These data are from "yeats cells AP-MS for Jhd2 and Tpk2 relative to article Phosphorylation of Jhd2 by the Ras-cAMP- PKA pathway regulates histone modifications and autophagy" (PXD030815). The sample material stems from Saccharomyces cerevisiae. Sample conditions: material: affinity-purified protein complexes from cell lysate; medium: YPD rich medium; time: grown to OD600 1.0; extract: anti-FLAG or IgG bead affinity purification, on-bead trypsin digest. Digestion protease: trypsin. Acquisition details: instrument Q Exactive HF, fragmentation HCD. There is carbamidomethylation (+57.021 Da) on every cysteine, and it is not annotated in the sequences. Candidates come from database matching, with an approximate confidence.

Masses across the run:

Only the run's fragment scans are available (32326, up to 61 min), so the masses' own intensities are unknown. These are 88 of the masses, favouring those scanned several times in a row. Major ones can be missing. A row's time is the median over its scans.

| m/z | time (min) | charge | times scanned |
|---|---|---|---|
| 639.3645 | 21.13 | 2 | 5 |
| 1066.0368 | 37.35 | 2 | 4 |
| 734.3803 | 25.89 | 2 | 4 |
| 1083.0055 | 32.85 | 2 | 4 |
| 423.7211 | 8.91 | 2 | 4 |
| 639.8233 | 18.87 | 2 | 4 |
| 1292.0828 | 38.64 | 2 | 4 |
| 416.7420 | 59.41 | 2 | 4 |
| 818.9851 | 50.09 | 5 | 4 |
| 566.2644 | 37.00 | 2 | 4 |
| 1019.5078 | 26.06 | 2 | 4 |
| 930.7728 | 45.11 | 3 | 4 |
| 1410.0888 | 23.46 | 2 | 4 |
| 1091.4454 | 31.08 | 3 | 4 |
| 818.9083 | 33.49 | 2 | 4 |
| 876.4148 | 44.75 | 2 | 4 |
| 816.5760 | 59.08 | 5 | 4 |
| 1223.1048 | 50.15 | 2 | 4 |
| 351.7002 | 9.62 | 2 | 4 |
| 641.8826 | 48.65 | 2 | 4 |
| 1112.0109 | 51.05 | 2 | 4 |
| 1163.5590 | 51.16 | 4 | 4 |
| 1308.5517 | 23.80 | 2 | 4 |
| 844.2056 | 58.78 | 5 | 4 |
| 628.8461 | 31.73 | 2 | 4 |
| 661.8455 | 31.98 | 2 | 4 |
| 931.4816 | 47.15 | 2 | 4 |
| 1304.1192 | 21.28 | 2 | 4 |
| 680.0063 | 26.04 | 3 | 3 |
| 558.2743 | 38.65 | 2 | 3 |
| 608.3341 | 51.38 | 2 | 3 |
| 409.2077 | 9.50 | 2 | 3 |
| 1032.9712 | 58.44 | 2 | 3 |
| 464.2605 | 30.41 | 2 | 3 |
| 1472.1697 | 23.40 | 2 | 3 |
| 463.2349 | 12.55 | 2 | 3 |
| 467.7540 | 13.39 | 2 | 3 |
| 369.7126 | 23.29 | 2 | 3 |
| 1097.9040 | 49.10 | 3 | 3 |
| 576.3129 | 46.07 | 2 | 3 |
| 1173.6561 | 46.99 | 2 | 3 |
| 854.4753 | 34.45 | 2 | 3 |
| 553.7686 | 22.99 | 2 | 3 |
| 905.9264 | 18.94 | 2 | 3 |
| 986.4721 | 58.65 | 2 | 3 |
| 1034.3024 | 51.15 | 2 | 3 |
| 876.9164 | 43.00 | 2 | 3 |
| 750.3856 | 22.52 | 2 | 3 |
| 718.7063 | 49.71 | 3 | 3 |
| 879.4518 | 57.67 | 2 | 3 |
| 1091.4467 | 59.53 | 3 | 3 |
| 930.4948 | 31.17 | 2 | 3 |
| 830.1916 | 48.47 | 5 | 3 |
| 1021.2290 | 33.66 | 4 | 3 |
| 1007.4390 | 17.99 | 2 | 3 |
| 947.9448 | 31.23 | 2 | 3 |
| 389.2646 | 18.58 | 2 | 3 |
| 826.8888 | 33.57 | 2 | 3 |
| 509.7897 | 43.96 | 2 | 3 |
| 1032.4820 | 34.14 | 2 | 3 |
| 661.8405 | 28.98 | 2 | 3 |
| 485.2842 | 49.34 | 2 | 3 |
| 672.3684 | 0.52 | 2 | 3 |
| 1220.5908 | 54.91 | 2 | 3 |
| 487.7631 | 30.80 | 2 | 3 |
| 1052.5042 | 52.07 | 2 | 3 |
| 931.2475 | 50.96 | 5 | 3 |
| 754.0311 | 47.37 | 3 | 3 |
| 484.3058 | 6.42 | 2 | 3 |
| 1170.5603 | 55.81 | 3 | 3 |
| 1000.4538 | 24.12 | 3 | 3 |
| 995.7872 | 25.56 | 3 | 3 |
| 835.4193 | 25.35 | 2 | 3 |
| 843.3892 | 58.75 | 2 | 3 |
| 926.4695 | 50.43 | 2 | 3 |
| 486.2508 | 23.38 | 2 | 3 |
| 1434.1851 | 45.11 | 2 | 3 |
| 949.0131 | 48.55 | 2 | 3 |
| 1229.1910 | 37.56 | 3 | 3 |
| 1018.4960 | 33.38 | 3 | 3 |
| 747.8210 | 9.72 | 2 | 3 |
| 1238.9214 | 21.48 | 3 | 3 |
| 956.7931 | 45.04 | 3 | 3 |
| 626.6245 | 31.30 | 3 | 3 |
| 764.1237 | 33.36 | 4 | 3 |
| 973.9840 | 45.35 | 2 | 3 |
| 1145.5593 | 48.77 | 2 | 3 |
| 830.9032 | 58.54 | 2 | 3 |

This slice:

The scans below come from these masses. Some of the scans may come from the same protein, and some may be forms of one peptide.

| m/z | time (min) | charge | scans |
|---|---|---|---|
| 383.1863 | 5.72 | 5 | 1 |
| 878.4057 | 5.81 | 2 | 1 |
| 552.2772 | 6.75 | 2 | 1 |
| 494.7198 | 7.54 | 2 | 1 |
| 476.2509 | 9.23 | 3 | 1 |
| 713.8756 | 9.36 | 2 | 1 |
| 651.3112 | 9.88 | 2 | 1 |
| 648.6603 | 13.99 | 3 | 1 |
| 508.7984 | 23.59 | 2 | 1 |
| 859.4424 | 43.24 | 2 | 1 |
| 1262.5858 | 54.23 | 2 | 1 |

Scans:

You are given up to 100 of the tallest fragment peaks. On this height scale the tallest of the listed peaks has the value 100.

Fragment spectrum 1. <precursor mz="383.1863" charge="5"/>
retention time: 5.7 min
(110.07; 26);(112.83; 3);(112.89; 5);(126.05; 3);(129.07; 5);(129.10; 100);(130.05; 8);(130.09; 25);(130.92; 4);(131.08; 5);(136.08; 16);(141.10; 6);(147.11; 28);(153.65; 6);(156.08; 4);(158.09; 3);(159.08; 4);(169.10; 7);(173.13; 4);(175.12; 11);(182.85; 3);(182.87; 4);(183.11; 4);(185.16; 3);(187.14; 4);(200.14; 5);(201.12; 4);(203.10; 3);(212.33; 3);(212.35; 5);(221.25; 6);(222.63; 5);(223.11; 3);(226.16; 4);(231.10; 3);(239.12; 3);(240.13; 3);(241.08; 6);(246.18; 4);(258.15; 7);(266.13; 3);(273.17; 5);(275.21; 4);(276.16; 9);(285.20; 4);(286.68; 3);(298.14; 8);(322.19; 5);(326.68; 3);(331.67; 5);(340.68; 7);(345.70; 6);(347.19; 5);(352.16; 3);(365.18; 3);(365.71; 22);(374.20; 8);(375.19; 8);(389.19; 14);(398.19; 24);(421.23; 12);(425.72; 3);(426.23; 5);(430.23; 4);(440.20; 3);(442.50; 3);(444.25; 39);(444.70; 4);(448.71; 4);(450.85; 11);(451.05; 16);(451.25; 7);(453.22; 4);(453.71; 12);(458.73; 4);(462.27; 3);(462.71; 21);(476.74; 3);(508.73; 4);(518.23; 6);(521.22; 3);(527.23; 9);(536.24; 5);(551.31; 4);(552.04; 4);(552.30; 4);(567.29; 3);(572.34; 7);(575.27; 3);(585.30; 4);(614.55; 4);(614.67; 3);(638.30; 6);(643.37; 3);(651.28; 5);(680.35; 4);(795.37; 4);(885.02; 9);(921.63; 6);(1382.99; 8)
Call: RKHEEDEEESAKPAEK - 99%
Protein: FK506-binding protein 4 (FPR4, Q06205)
Fragment assignments: 147.11 (y1), 276.16 (y2), 347.19 (y3), 444.25 (y4), 222.63 (y4²⁺), 572.34 (y5), 286.68 (y5²⁺), 643.37 (y6), 322.19 (y6²⁺), 365.71 (y7²⁺), 430.23 (y8²⁺), 285.20 (b2), 551.31 (b4), 680.35 (b5), 340.68 (b5²⁺), 795.37 (b6), 398.19 (b6²⁺), 462.71 (b7²⁺), 527.23 (b8²⁺), 129.10 (y1-H2O), 130.09 (y1-NH3), 258.15 (y2-H2O), 421.23 (y8-H2O²⁺), 331.67 (b5-H2O²⁺), 389.19 (b6-H2O²⁺), 453.71 (b7-H2O²⁺), 518.23 (b8-H2O²⁺), 131.08 (internal-SA-CO), 141.10 (internal-PA-CO), 159.08 (internal-SA), 169.10 (internal-PA), 200.14 (internal-AK), 226.16 (internal-KP), 298.14 (internal-PAE), 110.07 (H immonium)

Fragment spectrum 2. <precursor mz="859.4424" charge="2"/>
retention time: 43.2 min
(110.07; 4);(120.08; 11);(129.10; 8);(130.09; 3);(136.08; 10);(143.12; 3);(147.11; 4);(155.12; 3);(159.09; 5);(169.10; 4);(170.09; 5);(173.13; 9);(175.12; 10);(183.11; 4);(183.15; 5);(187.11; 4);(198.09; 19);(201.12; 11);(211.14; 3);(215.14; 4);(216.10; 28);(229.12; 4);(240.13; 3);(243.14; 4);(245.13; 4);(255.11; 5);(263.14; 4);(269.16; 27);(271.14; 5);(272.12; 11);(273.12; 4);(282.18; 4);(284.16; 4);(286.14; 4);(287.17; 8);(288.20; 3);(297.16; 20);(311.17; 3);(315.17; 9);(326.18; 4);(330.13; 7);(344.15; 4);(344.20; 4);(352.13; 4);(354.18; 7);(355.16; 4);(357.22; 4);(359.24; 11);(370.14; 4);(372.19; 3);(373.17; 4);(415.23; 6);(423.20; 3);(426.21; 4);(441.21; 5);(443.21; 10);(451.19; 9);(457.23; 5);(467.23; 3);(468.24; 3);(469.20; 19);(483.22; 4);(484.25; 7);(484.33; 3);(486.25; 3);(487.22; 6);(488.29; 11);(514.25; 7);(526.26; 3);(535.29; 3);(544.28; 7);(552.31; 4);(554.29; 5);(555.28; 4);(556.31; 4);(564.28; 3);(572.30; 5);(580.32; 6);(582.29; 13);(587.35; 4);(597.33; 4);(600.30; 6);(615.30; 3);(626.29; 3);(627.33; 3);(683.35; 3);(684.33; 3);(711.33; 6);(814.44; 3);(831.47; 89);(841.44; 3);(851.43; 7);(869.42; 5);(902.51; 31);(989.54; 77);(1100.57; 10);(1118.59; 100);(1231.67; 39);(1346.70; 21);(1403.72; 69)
Call: GGTVGDIESAPFVEALR - 99%
Protein: CTP synthase 2 (URA8, P38627) (or a close relative)
Fragment assignments: 175.12 (y1), 288.20 (y2), 359.24 (y3), 488.29 (y4), 587.35 (y5), 831.47 (y7), 902.51 (y8), 989.54 (y9), 1118.59 (y10), 1231.67 (y11), 1346.70 (y12), 1403.72 (y13), 216.10 (b3), 315.17 (b4), 372.19 (b5), 487.22 (b6), 600.30 (b7), 814.44 (y7-NH3), 1100.57 (y10-H2O), 198.09 (b3-H2O), 297.16 (b4-H2O), 354.18 (b5-H2O), 469.20 (b6-H2O), 582.29 (b7-H2O), 711.33 (b8-H2O), 287.17 (a4), 344.20 (a5), 572.30 (a7), 169.10 (internal-AP), 173.13 (internal-TV-CO), 183.11 (internal-TV-H2O), 201.12 (internal-TV), 229.12 (internal-DI), 245.13 (internal-PF), 272.12 (internal-VGD), 286.14 (internal-GDI), 373.17 (internal-TVGD), 544.28 (internal-PFVEA), 120.08 (F immonium)

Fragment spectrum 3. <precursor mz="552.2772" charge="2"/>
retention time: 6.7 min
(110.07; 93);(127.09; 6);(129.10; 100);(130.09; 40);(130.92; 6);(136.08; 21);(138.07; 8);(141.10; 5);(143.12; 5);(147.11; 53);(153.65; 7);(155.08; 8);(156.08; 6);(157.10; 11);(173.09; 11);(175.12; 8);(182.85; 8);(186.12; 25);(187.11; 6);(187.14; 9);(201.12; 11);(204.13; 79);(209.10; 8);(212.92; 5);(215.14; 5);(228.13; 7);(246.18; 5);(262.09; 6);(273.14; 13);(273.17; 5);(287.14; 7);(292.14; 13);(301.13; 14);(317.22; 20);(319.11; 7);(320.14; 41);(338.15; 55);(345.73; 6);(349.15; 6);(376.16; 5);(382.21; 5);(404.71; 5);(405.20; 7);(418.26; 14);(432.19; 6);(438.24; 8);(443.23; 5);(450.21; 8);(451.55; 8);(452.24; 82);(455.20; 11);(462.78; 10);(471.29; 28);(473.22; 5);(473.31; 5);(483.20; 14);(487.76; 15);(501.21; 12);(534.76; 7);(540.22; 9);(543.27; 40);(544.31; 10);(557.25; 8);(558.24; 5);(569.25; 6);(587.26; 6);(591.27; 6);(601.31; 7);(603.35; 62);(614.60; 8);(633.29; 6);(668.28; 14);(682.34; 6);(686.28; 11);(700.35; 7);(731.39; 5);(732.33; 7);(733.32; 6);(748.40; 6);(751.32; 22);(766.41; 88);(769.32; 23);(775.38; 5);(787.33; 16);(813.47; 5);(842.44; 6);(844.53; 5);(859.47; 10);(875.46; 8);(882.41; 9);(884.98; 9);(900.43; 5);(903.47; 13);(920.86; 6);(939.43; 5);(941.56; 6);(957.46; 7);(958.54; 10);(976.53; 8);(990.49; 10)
Call: EAHYGQTLGK - 99%
Protein: Small ribosomal subunit protein eS8A (RPS8A, P0CX39)
Fragment assignments: 147.11 (y1), 204.13 (y2), 317.22 (y3), 418.26 (y4), 603.35 (y6), 766.41 (y7), 903.47 (y8), 452.24 (y8²⁺), 487.76 (y9²⁺), 338.15 (b3), 501.21 (b4), 558.24 (b5), 686.28 (b6), 787.33 (b7), 900.43 (b8), 129.10 (y1-H2O), 130.09 (y1-NH3), 186.12 (y2-H2O), 187.11 (y2-NH3), 748.40 (y7-H2O), 443.23 (y8-H2O²⁺), 320.14 (b3-H2O), 483.20 (b4-H2O), 540.22 (b5-H2O), 668.28 (b6-H2O), 769.32 (b7-H2O), 882.41 (b8-H2O), 939.43 (b9-H2O), 173.09 (a2), 473.22 (a4), 543.27 (p-H2O²⁺), 187.14 (internal-TL-CO), 209.10 (internal-AH), 215.14 (internal-TL), 273.14 (internal-HY-CO), 287.14 (internal-GQT), 301.13 (internal-HY), 349.15 (internal-YGQ), 110.07 (H immonium), 136.08 (Y immonium)

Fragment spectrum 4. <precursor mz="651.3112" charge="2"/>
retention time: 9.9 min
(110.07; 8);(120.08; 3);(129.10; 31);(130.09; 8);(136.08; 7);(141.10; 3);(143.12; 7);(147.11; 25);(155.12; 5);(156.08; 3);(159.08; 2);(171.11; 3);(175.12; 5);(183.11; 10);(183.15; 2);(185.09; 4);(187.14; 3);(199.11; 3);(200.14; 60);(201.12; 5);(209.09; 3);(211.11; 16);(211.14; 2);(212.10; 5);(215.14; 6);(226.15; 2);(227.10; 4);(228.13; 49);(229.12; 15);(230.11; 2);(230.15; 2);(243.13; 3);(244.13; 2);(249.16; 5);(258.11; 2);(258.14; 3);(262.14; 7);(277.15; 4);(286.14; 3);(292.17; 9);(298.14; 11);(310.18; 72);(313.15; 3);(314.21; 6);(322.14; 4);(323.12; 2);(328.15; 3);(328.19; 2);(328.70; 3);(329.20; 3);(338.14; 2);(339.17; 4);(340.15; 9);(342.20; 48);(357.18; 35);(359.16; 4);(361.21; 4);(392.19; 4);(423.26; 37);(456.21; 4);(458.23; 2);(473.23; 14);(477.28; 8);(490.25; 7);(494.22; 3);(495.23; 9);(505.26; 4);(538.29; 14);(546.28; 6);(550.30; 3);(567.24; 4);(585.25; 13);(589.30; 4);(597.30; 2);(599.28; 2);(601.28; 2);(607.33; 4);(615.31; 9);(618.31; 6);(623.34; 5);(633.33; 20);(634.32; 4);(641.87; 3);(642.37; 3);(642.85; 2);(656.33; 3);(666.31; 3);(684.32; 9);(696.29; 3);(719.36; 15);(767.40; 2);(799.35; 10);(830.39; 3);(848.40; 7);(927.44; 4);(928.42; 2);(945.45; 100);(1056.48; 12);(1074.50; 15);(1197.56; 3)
Call: NLEPETQEVDK - 90%
Protein: CTP synthase 2 (URA8, P38627)
Fragment assignments: 147.11 (y1), 262.14 (y2), 361.21 (y3), 490.25 (y4), 618.31 (y5), 719.36 (y6), 848.40 (y7), 945.45 (y8), 473.23 (y8²⁺), 1074.50 (y9), 228.13 (b2), 357.18 (b3), 684.32 (b6), 129.10 (y1-H2O), 130.09 (y1-NH3), 244.13 (y2-H2O), 601.28 (y5-NH3), 830.39 (y7-H2O), 927.44 (y8-H2O), 1056.48 (y9-H2O), 211.11 (b2-NH3), 339.17 (b3-H2O), 340.15 (b3-NH3), 666.31 (b6-H2O), 200.14 (a2), 656.33 (a6), 199.11 (internal-EP-CO), 201.12 (internal-EV-CO), 209.09 (internal-EP-H2O), 212.10 (internal-TQ-H2O), 215.14 (internal-LE-CO), 227.10 (internal-EP), 229.12 (internal-EV), 230.11 (internal-TQ), 243.13 (internal-LE), 258.11 (internal-QE), 328.15 (internal-PET), 359.16 (internal-ETQ), 456.21 (internal-PETQ), 585.25 (internal-PETQE)

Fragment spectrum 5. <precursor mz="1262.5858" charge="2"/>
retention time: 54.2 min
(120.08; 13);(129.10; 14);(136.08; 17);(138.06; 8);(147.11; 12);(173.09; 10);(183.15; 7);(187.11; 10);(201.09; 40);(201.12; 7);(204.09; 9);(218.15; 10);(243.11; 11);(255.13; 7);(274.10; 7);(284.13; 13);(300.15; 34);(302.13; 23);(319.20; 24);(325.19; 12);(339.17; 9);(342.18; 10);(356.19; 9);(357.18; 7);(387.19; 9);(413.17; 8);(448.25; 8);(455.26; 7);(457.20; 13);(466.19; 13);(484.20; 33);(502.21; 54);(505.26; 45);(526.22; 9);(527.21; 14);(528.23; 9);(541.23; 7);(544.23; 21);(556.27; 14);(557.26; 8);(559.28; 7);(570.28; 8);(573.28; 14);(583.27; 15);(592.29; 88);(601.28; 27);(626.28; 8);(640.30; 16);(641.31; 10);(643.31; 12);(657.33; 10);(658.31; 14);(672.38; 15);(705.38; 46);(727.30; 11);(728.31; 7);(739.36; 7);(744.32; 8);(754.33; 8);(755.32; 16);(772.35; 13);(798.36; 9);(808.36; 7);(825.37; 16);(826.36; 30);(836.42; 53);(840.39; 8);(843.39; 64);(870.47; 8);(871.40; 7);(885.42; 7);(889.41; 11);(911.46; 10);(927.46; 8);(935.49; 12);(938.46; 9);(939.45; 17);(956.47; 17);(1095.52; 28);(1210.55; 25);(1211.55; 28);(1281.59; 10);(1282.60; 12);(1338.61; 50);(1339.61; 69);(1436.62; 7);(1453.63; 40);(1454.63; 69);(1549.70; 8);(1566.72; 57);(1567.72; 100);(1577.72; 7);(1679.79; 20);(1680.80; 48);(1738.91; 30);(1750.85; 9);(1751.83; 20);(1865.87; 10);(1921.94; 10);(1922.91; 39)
Call: AEVSDVGNAVLDGADCVM(ox)LSGETAK - 70%; AEVSDVGNALVDGADCVM(ox)LSGETAK - 25%
The order of two neighbouring residues is in doubt.
Protein: Pyruvate kinase 2 (PYK2, P52489), if the peptide is right
Fragment assignments, taking the likeliest candidate: 147.11 (y1), 218.15 (y2), 319.20 (y3), 448.25 (y4), 505.26 (y5), 592.29 (y6), 705.38 (y7), 201.09 (b2), 300.15 (b3), 387.19 (b4), 502.21 (b5), 601.28 (b6), 658.31 (b7), 772.35 (b8), 843.39 (b9), 129.10 (y1-H2O), 201.12 (y2-NH3), 484.20 (b5-H2O), 583.27 (b6-H2O), 640.30 (b7-H2O), 754.33 (b8-H2O), 755.32 (b8-NH3), 825.37 (b9-H2O), 826.36 (b9-NH3), 1210.55 (b13-NH3), 1281.59 (b14-NH3), 173.09 (a2), 573.28 (a6), 243.11 (internal-GNA), 284.13 (internal-VSD-H2O), 302.13 (internal-VSD), 342.18 (internal-VGNA), 1211.55 (b13-NH3 M+1), 1282.60 (b14-NH3 M+1)

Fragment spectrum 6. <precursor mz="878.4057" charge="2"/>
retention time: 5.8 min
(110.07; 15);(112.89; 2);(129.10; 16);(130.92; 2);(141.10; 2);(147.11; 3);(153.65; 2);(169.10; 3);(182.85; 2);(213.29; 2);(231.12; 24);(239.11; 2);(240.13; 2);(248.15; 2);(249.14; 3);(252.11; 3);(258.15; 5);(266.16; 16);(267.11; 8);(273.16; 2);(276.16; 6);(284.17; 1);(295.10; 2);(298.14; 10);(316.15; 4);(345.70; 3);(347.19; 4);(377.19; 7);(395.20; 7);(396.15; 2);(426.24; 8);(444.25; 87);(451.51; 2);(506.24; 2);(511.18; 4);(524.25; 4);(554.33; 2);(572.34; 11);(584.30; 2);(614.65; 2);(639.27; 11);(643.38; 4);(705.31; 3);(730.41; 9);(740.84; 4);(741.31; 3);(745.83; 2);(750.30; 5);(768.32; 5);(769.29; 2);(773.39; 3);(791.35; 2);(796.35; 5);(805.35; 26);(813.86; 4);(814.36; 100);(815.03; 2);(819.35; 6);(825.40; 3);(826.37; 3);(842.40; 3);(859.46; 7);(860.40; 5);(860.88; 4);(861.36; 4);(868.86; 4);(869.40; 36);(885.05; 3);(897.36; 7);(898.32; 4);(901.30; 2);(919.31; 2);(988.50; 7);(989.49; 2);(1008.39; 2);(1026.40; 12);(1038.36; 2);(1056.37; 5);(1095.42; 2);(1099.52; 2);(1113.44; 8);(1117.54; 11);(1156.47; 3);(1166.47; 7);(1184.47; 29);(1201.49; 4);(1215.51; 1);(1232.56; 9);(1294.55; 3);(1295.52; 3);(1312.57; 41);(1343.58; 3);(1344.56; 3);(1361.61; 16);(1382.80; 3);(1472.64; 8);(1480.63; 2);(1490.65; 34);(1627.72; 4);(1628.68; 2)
Relative to scan 1, this peptide measures about 156.10 Da lighter. The peaks in common include scan 1's y1, y2, y3, y4, y5 and y6. Shifted by that mass: that scan's b4 to 395.20 (b3 here), b5 to 524.25 (b4 here), b6 to 639.27 (b5 here).
Call: KHEEDEEESAKPAEK - 99%
Protein: FK506-binding protein 4 (FPR4, Q06205)
Fragment assignments: 147.11 (y1), 276.16 (y2), 347.19 (y3), 444.25 (y4), 572.34 (y5), 643.38 (y6), 730.41 (y7), 859.46 (y8), 988.50 (y9), 1117.54 (y10), 1232.56 (y11), 1361.61 (y12), 1490.65 (y13), 745.83 (y13²⁺), 1627.72 (y14), 814.36 (y14²⁺), 266.16 (b2), 395.20 (b3), 524.25 (b4), 639.27 (b5), 768.32 (b6), 897.36 (b7), 1026.40 (b8), 1113.44 (b9), 1184.47 (b10), 1312.57 (b11), 705.31 (b12²⁺), 740.84 (b13²⁺), 805.35 (b14²⁺), 129.10 (y1-H2O), 258.15 (y2-H2O), 426.24 (y4-H2O), 554.33 (y5-H2O), 1099.52 (y10-H2O), 1472.64 (y13-H2O), 248.15 (b2-H2O), 249.14 (b2-NH3), 377.19 (b3-H2O), 506.24 (b4-H2O), 750.30 (b6-H2O), 1008.39 (b8-H2O), 1095.42 (b9-H2O), 1166.47 (b10-H2O), 1294.55 (b11-H2O), 796.35 (b14-H2O²⁺), 1156.47 (a10), 869.40 (p-H2O²⁺), 141.10 (internal-PA-CO), 169.10 (internal-PA), 239.11 (internal-HE-CO), 267.11 (internal-HE), 298.14 (internal-PAE), 396.15 (internal-HEE), 511.18 (internal-HEED), 110.07 (H immonium)

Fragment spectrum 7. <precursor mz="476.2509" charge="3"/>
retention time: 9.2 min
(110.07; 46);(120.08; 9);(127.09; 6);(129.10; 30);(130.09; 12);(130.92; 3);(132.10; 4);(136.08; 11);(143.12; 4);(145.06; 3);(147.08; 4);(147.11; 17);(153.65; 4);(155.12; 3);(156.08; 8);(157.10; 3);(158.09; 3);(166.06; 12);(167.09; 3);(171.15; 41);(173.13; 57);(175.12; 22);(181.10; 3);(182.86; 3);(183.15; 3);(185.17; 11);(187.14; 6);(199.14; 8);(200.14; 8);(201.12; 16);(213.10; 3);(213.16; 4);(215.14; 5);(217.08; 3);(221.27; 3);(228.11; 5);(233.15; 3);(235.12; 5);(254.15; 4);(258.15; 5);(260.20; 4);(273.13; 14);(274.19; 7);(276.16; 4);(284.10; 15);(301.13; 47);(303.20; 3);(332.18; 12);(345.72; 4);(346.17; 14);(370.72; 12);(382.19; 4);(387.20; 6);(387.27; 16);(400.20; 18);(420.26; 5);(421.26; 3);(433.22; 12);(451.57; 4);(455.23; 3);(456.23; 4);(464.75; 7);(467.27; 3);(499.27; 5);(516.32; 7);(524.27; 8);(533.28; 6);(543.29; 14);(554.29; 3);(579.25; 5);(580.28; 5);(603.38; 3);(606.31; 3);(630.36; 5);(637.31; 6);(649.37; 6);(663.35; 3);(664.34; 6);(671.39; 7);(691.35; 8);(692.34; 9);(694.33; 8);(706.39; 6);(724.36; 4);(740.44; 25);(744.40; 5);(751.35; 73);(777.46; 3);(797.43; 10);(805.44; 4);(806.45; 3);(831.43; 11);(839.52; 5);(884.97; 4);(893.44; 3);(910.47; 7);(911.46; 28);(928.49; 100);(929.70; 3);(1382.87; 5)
Call: VVYHPSNNELVR - 99%
Protein: Small ribosomal subunit protein eS8A (RPS8A, P0CX39)
Fragment assignments: 175.12 (y1), 274.19 (y2), 387.27 (y3), 516.32 (y4), 630.36 (y5), 744.40 (y6), 831.43 (y7), 928.49 (y8), 464.75 (y8²⁺), 533.28 (y9²⁺), 664.34 (y11²⁺), 199.14 (b2), 499.27 (b4), 158.09 (y1-NH3), 910.47 (y8-H2O), 911.46 (y8-NH3), 456.23 (y8-NH3²⁺), 524.27 (y9-H2O²⁺), 171.15 (a2), 400.20 (internal-VYH), 110.07 (H immonium), 136.08 (Y immonium)

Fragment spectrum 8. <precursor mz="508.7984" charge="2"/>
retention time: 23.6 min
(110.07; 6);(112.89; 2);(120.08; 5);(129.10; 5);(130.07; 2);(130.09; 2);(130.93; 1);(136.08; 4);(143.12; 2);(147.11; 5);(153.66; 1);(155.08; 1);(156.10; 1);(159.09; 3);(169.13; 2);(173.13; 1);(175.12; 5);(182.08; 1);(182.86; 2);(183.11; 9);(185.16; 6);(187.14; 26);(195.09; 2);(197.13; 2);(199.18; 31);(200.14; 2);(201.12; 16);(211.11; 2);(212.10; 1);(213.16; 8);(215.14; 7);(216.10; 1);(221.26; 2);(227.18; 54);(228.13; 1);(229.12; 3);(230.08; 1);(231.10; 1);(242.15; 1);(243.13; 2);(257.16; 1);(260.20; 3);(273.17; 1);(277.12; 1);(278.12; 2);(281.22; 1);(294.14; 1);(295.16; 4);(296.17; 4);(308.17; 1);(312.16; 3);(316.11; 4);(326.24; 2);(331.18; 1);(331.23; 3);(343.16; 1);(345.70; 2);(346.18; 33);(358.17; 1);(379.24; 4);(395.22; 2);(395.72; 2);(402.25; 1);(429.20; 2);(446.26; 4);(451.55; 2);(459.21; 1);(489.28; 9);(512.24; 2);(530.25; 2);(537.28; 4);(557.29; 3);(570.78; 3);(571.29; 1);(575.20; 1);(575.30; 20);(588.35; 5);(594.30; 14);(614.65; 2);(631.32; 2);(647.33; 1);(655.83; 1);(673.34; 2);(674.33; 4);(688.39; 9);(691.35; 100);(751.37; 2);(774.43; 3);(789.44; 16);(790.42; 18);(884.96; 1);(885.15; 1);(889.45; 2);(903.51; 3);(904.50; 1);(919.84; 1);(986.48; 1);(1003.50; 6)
Call: ILVPGGFGTR - 99%
Protein: CTP synthase 2 (URA8, P38627)
Fragment assignments: 175.12 (y1), 537.28 (y5), 594.30 (y6), 691.35 (y7), 346.18 (y7²⁺), 790.42 (y8), 395.72 (y8²⁺), 903.51 (y9), 227.18 (b2), 326.24 (b3), 673.34 (y7-H2O), 674.33 (y7-NH3), 199.18 (a2), 155.08 (internal-PG), 169.13 (internal-VP-CO), 185.16 (internal-LV-CO), 197.13 (internal-VP), 212.10 (internal-PGG), 213.16 (internal-LV), 120.08 (F immonium)

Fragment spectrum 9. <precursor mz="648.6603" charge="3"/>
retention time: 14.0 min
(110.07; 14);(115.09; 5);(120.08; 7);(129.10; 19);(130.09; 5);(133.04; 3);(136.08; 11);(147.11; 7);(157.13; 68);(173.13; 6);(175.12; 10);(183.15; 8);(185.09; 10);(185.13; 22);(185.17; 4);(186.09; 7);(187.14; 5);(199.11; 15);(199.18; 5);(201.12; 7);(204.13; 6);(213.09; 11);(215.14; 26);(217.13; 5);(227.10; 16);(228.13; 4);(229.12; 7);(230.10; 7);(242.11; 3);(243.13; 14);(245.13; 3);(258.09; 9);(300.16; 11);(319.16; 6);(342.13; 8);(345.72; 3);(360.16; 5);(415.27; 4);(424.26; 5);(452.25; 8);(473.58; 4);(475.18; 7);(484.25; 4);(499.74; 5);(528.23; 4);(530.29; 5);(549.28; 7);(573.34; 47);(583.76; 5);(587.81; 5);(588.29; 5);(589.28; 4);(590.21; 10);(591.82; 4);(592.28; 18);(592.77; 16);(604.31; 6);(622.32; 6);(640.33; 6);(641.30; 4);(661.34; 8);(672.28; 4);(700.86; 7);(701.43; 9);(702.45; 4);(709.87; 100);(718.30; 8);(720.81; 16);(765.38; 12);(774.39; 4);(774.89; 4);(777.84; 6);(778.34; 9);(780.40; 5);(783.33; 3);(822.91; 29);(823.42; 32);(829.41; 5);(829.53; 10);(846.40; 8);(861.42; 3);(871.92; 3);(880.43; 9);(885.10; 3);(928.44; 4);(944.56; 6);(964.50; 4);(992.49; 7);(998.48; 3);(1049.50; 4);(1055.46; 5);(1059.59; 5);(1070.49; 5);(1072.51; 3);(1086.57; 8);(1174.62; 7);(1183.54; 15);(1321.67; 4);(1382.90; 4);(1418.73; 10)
Call: AIDPEPFDDDKKPSTLR - 99%
Protein: FK506-binding protein 4 (FPR4, Q06205)
Fragment assignments: 175.12 (y1), 573.34 (y5), 701.43 (y6), 829.53 (y7), 415.27 (y7²⁺), 944.56 (y8), 1059.59 (y9), 530.29 (y9²⁺), 1174.62 (y10), 587.81 (y10²⁺), 1321.67 (y11), 661.34 (y11²⁺), 1418.73 (y12), 709.87 (y12²⁺), 774.39 (y13²⁺), 822.91 (y14²⁺), 880.43 (y15²⁺), 185.13 (b2), 300.16 (b3), 700.86 (y12-H2O²⁺), 765.38 (y13-H2O²⁺), 871.92 (y15-NH3²⁺), 157.13 (a2), 185.09 (internal-PS), 187.14 (internal-TL-CO), 199.11 (internal-PE-CO), 201.12 (internal-ID-CO), 213.09 (internal-DP), 215.14 (internal-TL), 217.13 (internal-PF-CO), 227.10 (internal-PE), 229.12 (internal-ID), 245.13 (internal-PF), 342.13 (internal-DPE), 360.16 (internal-PFD), 475.18 (internal-PFDD), 718.30 (internal-PFDDDK), 120.08 (F immonium), 774.89 (y13²⁺ M+1), 823.42 (y14²⁺ M+1)

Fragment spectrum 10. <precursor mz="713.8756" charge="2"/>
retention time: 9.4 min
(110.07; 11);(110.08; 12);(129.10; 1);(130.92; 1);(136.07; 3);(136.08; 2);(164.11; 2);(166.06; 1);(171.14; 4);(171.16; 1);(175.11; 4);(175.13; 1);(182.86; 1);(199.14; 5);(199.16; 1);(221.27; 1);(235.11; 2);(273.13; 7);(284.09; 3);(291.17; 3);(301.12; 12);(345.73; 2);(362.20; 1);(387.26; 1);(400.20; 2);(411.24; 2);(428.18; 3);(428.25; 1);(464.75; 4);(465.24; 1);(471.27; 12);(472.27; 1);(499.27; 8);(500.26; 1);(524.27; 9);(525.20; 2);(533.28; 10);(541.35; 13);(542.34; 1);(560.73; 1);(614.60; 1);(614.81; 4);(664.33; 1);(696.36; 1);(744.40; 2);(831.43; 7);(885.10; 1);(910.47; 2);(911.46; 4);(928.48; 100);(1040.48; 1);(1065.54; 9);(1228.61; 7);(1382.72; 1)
Same neutral mass as scan 7, at another charge and at about the same time. Recurring here: scan 7's b4, y6, y7, y8, y8²⁺, y9²⁺ and y11²⁺.
Call: VVYHPSNNELVR - 99%
Protein: Small ribosomal subunit protein eS8A (RPS8A, P0CX39)
Fragment assignments: 744.40 (y6), 831.43 (y7), 928.48 (y8), 464.75 (y8²⁺), 1065.54 (y9), 533.28 (y9²⁺), 1228.61 (y10), 614.81 (y10²⁺), 664.33 (y11²⁺), 499.27 (b4), 1040.48 (b9), 910.47 (y8-H2O), 911.46 (y8-NH3), 524.27 (y9-H2O²⁺), 471.27 (a4), 400.20 (internal-VYH)

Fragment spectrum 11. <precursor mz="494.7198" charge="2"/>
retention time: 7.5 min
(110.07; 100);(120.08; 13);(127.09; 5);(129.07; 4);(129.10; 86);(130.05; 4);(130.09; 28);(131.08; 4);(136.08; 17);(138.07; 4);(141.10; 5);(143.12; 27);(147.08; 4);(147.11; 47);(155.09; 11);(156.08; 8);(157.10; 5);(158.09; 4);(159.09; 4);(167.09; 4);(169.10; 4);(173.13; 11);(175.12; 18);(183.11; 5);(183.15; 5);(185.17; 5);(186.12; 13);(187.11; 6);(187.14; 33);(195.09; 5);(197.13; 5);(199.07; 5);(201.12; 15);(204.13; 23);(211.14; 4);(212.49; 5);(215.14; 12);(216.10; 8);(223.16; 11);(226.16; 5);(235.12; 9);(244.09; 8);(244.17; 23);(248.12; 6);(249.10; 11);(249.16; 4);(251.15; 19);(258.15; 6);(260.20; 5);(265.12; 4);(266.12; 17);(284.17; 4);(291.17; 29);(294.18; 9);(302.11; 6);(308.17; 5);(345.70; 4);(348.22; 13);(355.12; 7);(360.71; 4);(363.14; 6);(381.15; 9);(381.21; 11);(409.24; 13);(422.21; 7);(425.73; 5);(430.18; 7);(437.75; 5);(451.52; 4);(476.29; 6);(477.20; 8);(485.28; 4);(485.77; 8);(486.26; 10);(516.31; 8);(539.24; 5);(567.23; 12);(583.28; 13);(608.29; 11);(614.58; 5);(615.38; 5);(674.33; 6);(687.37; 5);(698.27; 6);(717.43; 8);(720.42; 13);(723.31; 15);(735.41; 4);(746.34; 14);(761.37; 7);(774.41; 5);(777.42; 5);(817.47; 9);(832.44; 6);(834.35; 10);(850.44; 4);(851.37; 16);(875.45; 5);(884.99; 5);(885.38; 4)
Call: HQDWMSGK - 99%
Fragment assignments: 147.11 (y1), 204.13 (y2), 291.17 (y3), 422.21 (y4), 608.29 (y5), 723.31 (y6), 851.37 (y7), 266.12 (b2), 381.15 (b3), 567.23 (b4), 698.27 (b5), 129.10 (y1-H2O), 130.09 (y1-NH3), 186.12 (y2-H2O), 187.11 (y2-NH3), 834.35 (y7-NH3), 249.10 (b2-NH3), 363.14 (b3-H2O), 539.24 (a4), 110.07 (H immonium), 159.09 (W immonium)

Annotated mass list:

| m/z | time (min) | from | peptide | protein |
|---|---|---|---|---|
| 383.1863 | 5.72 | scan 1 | RKHEEDEEESAKPAEK | FPR4 |
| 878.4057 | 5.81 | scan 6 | KHEEDEEESAKPAEK | FPR4 |
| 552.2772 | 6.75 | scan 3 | EAHYGQTLGK | RPS8A |
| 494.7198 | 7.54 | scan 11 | HQDWMSGK | - |
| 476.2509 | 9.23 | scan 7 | VVYHPSNNELVR | RPS8A |
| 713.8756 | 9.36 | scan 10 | VVYHPSNNELVR | RPS8A |
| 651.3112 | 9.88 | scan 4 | NLEPETQEVDK | URA8 |
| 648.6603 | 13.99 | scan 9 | AIDPEPFDDDKKPSTLR | FPR4 |
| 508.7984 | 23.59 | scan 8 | ILVPGGFGTR | URA8 |
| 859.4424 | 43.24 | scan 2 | GGTVGDIESAPFVEALR | URA8 (or a close relative) |
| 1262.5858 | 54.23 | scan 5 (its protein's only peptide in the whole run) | AEVSDVGNAVLDGADCVM(ox)LSGETAK (uncertain) | PYK2, if the peptide is right (rests on one peptide) |

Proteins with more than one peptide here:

- Scans 1, 6 and 9: 3 peptides of FK506-binding protein 4 (FPR4, Q06205). These scans cover residues 37-53 and 243-258 of its 392 residues.
- Scans 2, 4 and 8: 3 peptides of CTP synthase 2 (URA8, P38627). These scans cover residues 148-164, 346-356 and 372-381 of its 578 residues. 1 of the peptides could also come from a close relative.
- Scans 3, 7 and 10: 2 peptides of Small ribosomal subunit protein eS8A (RPS8A, P0CX39). These scans cover residues 81-92 and 114-123 of its 200 residues.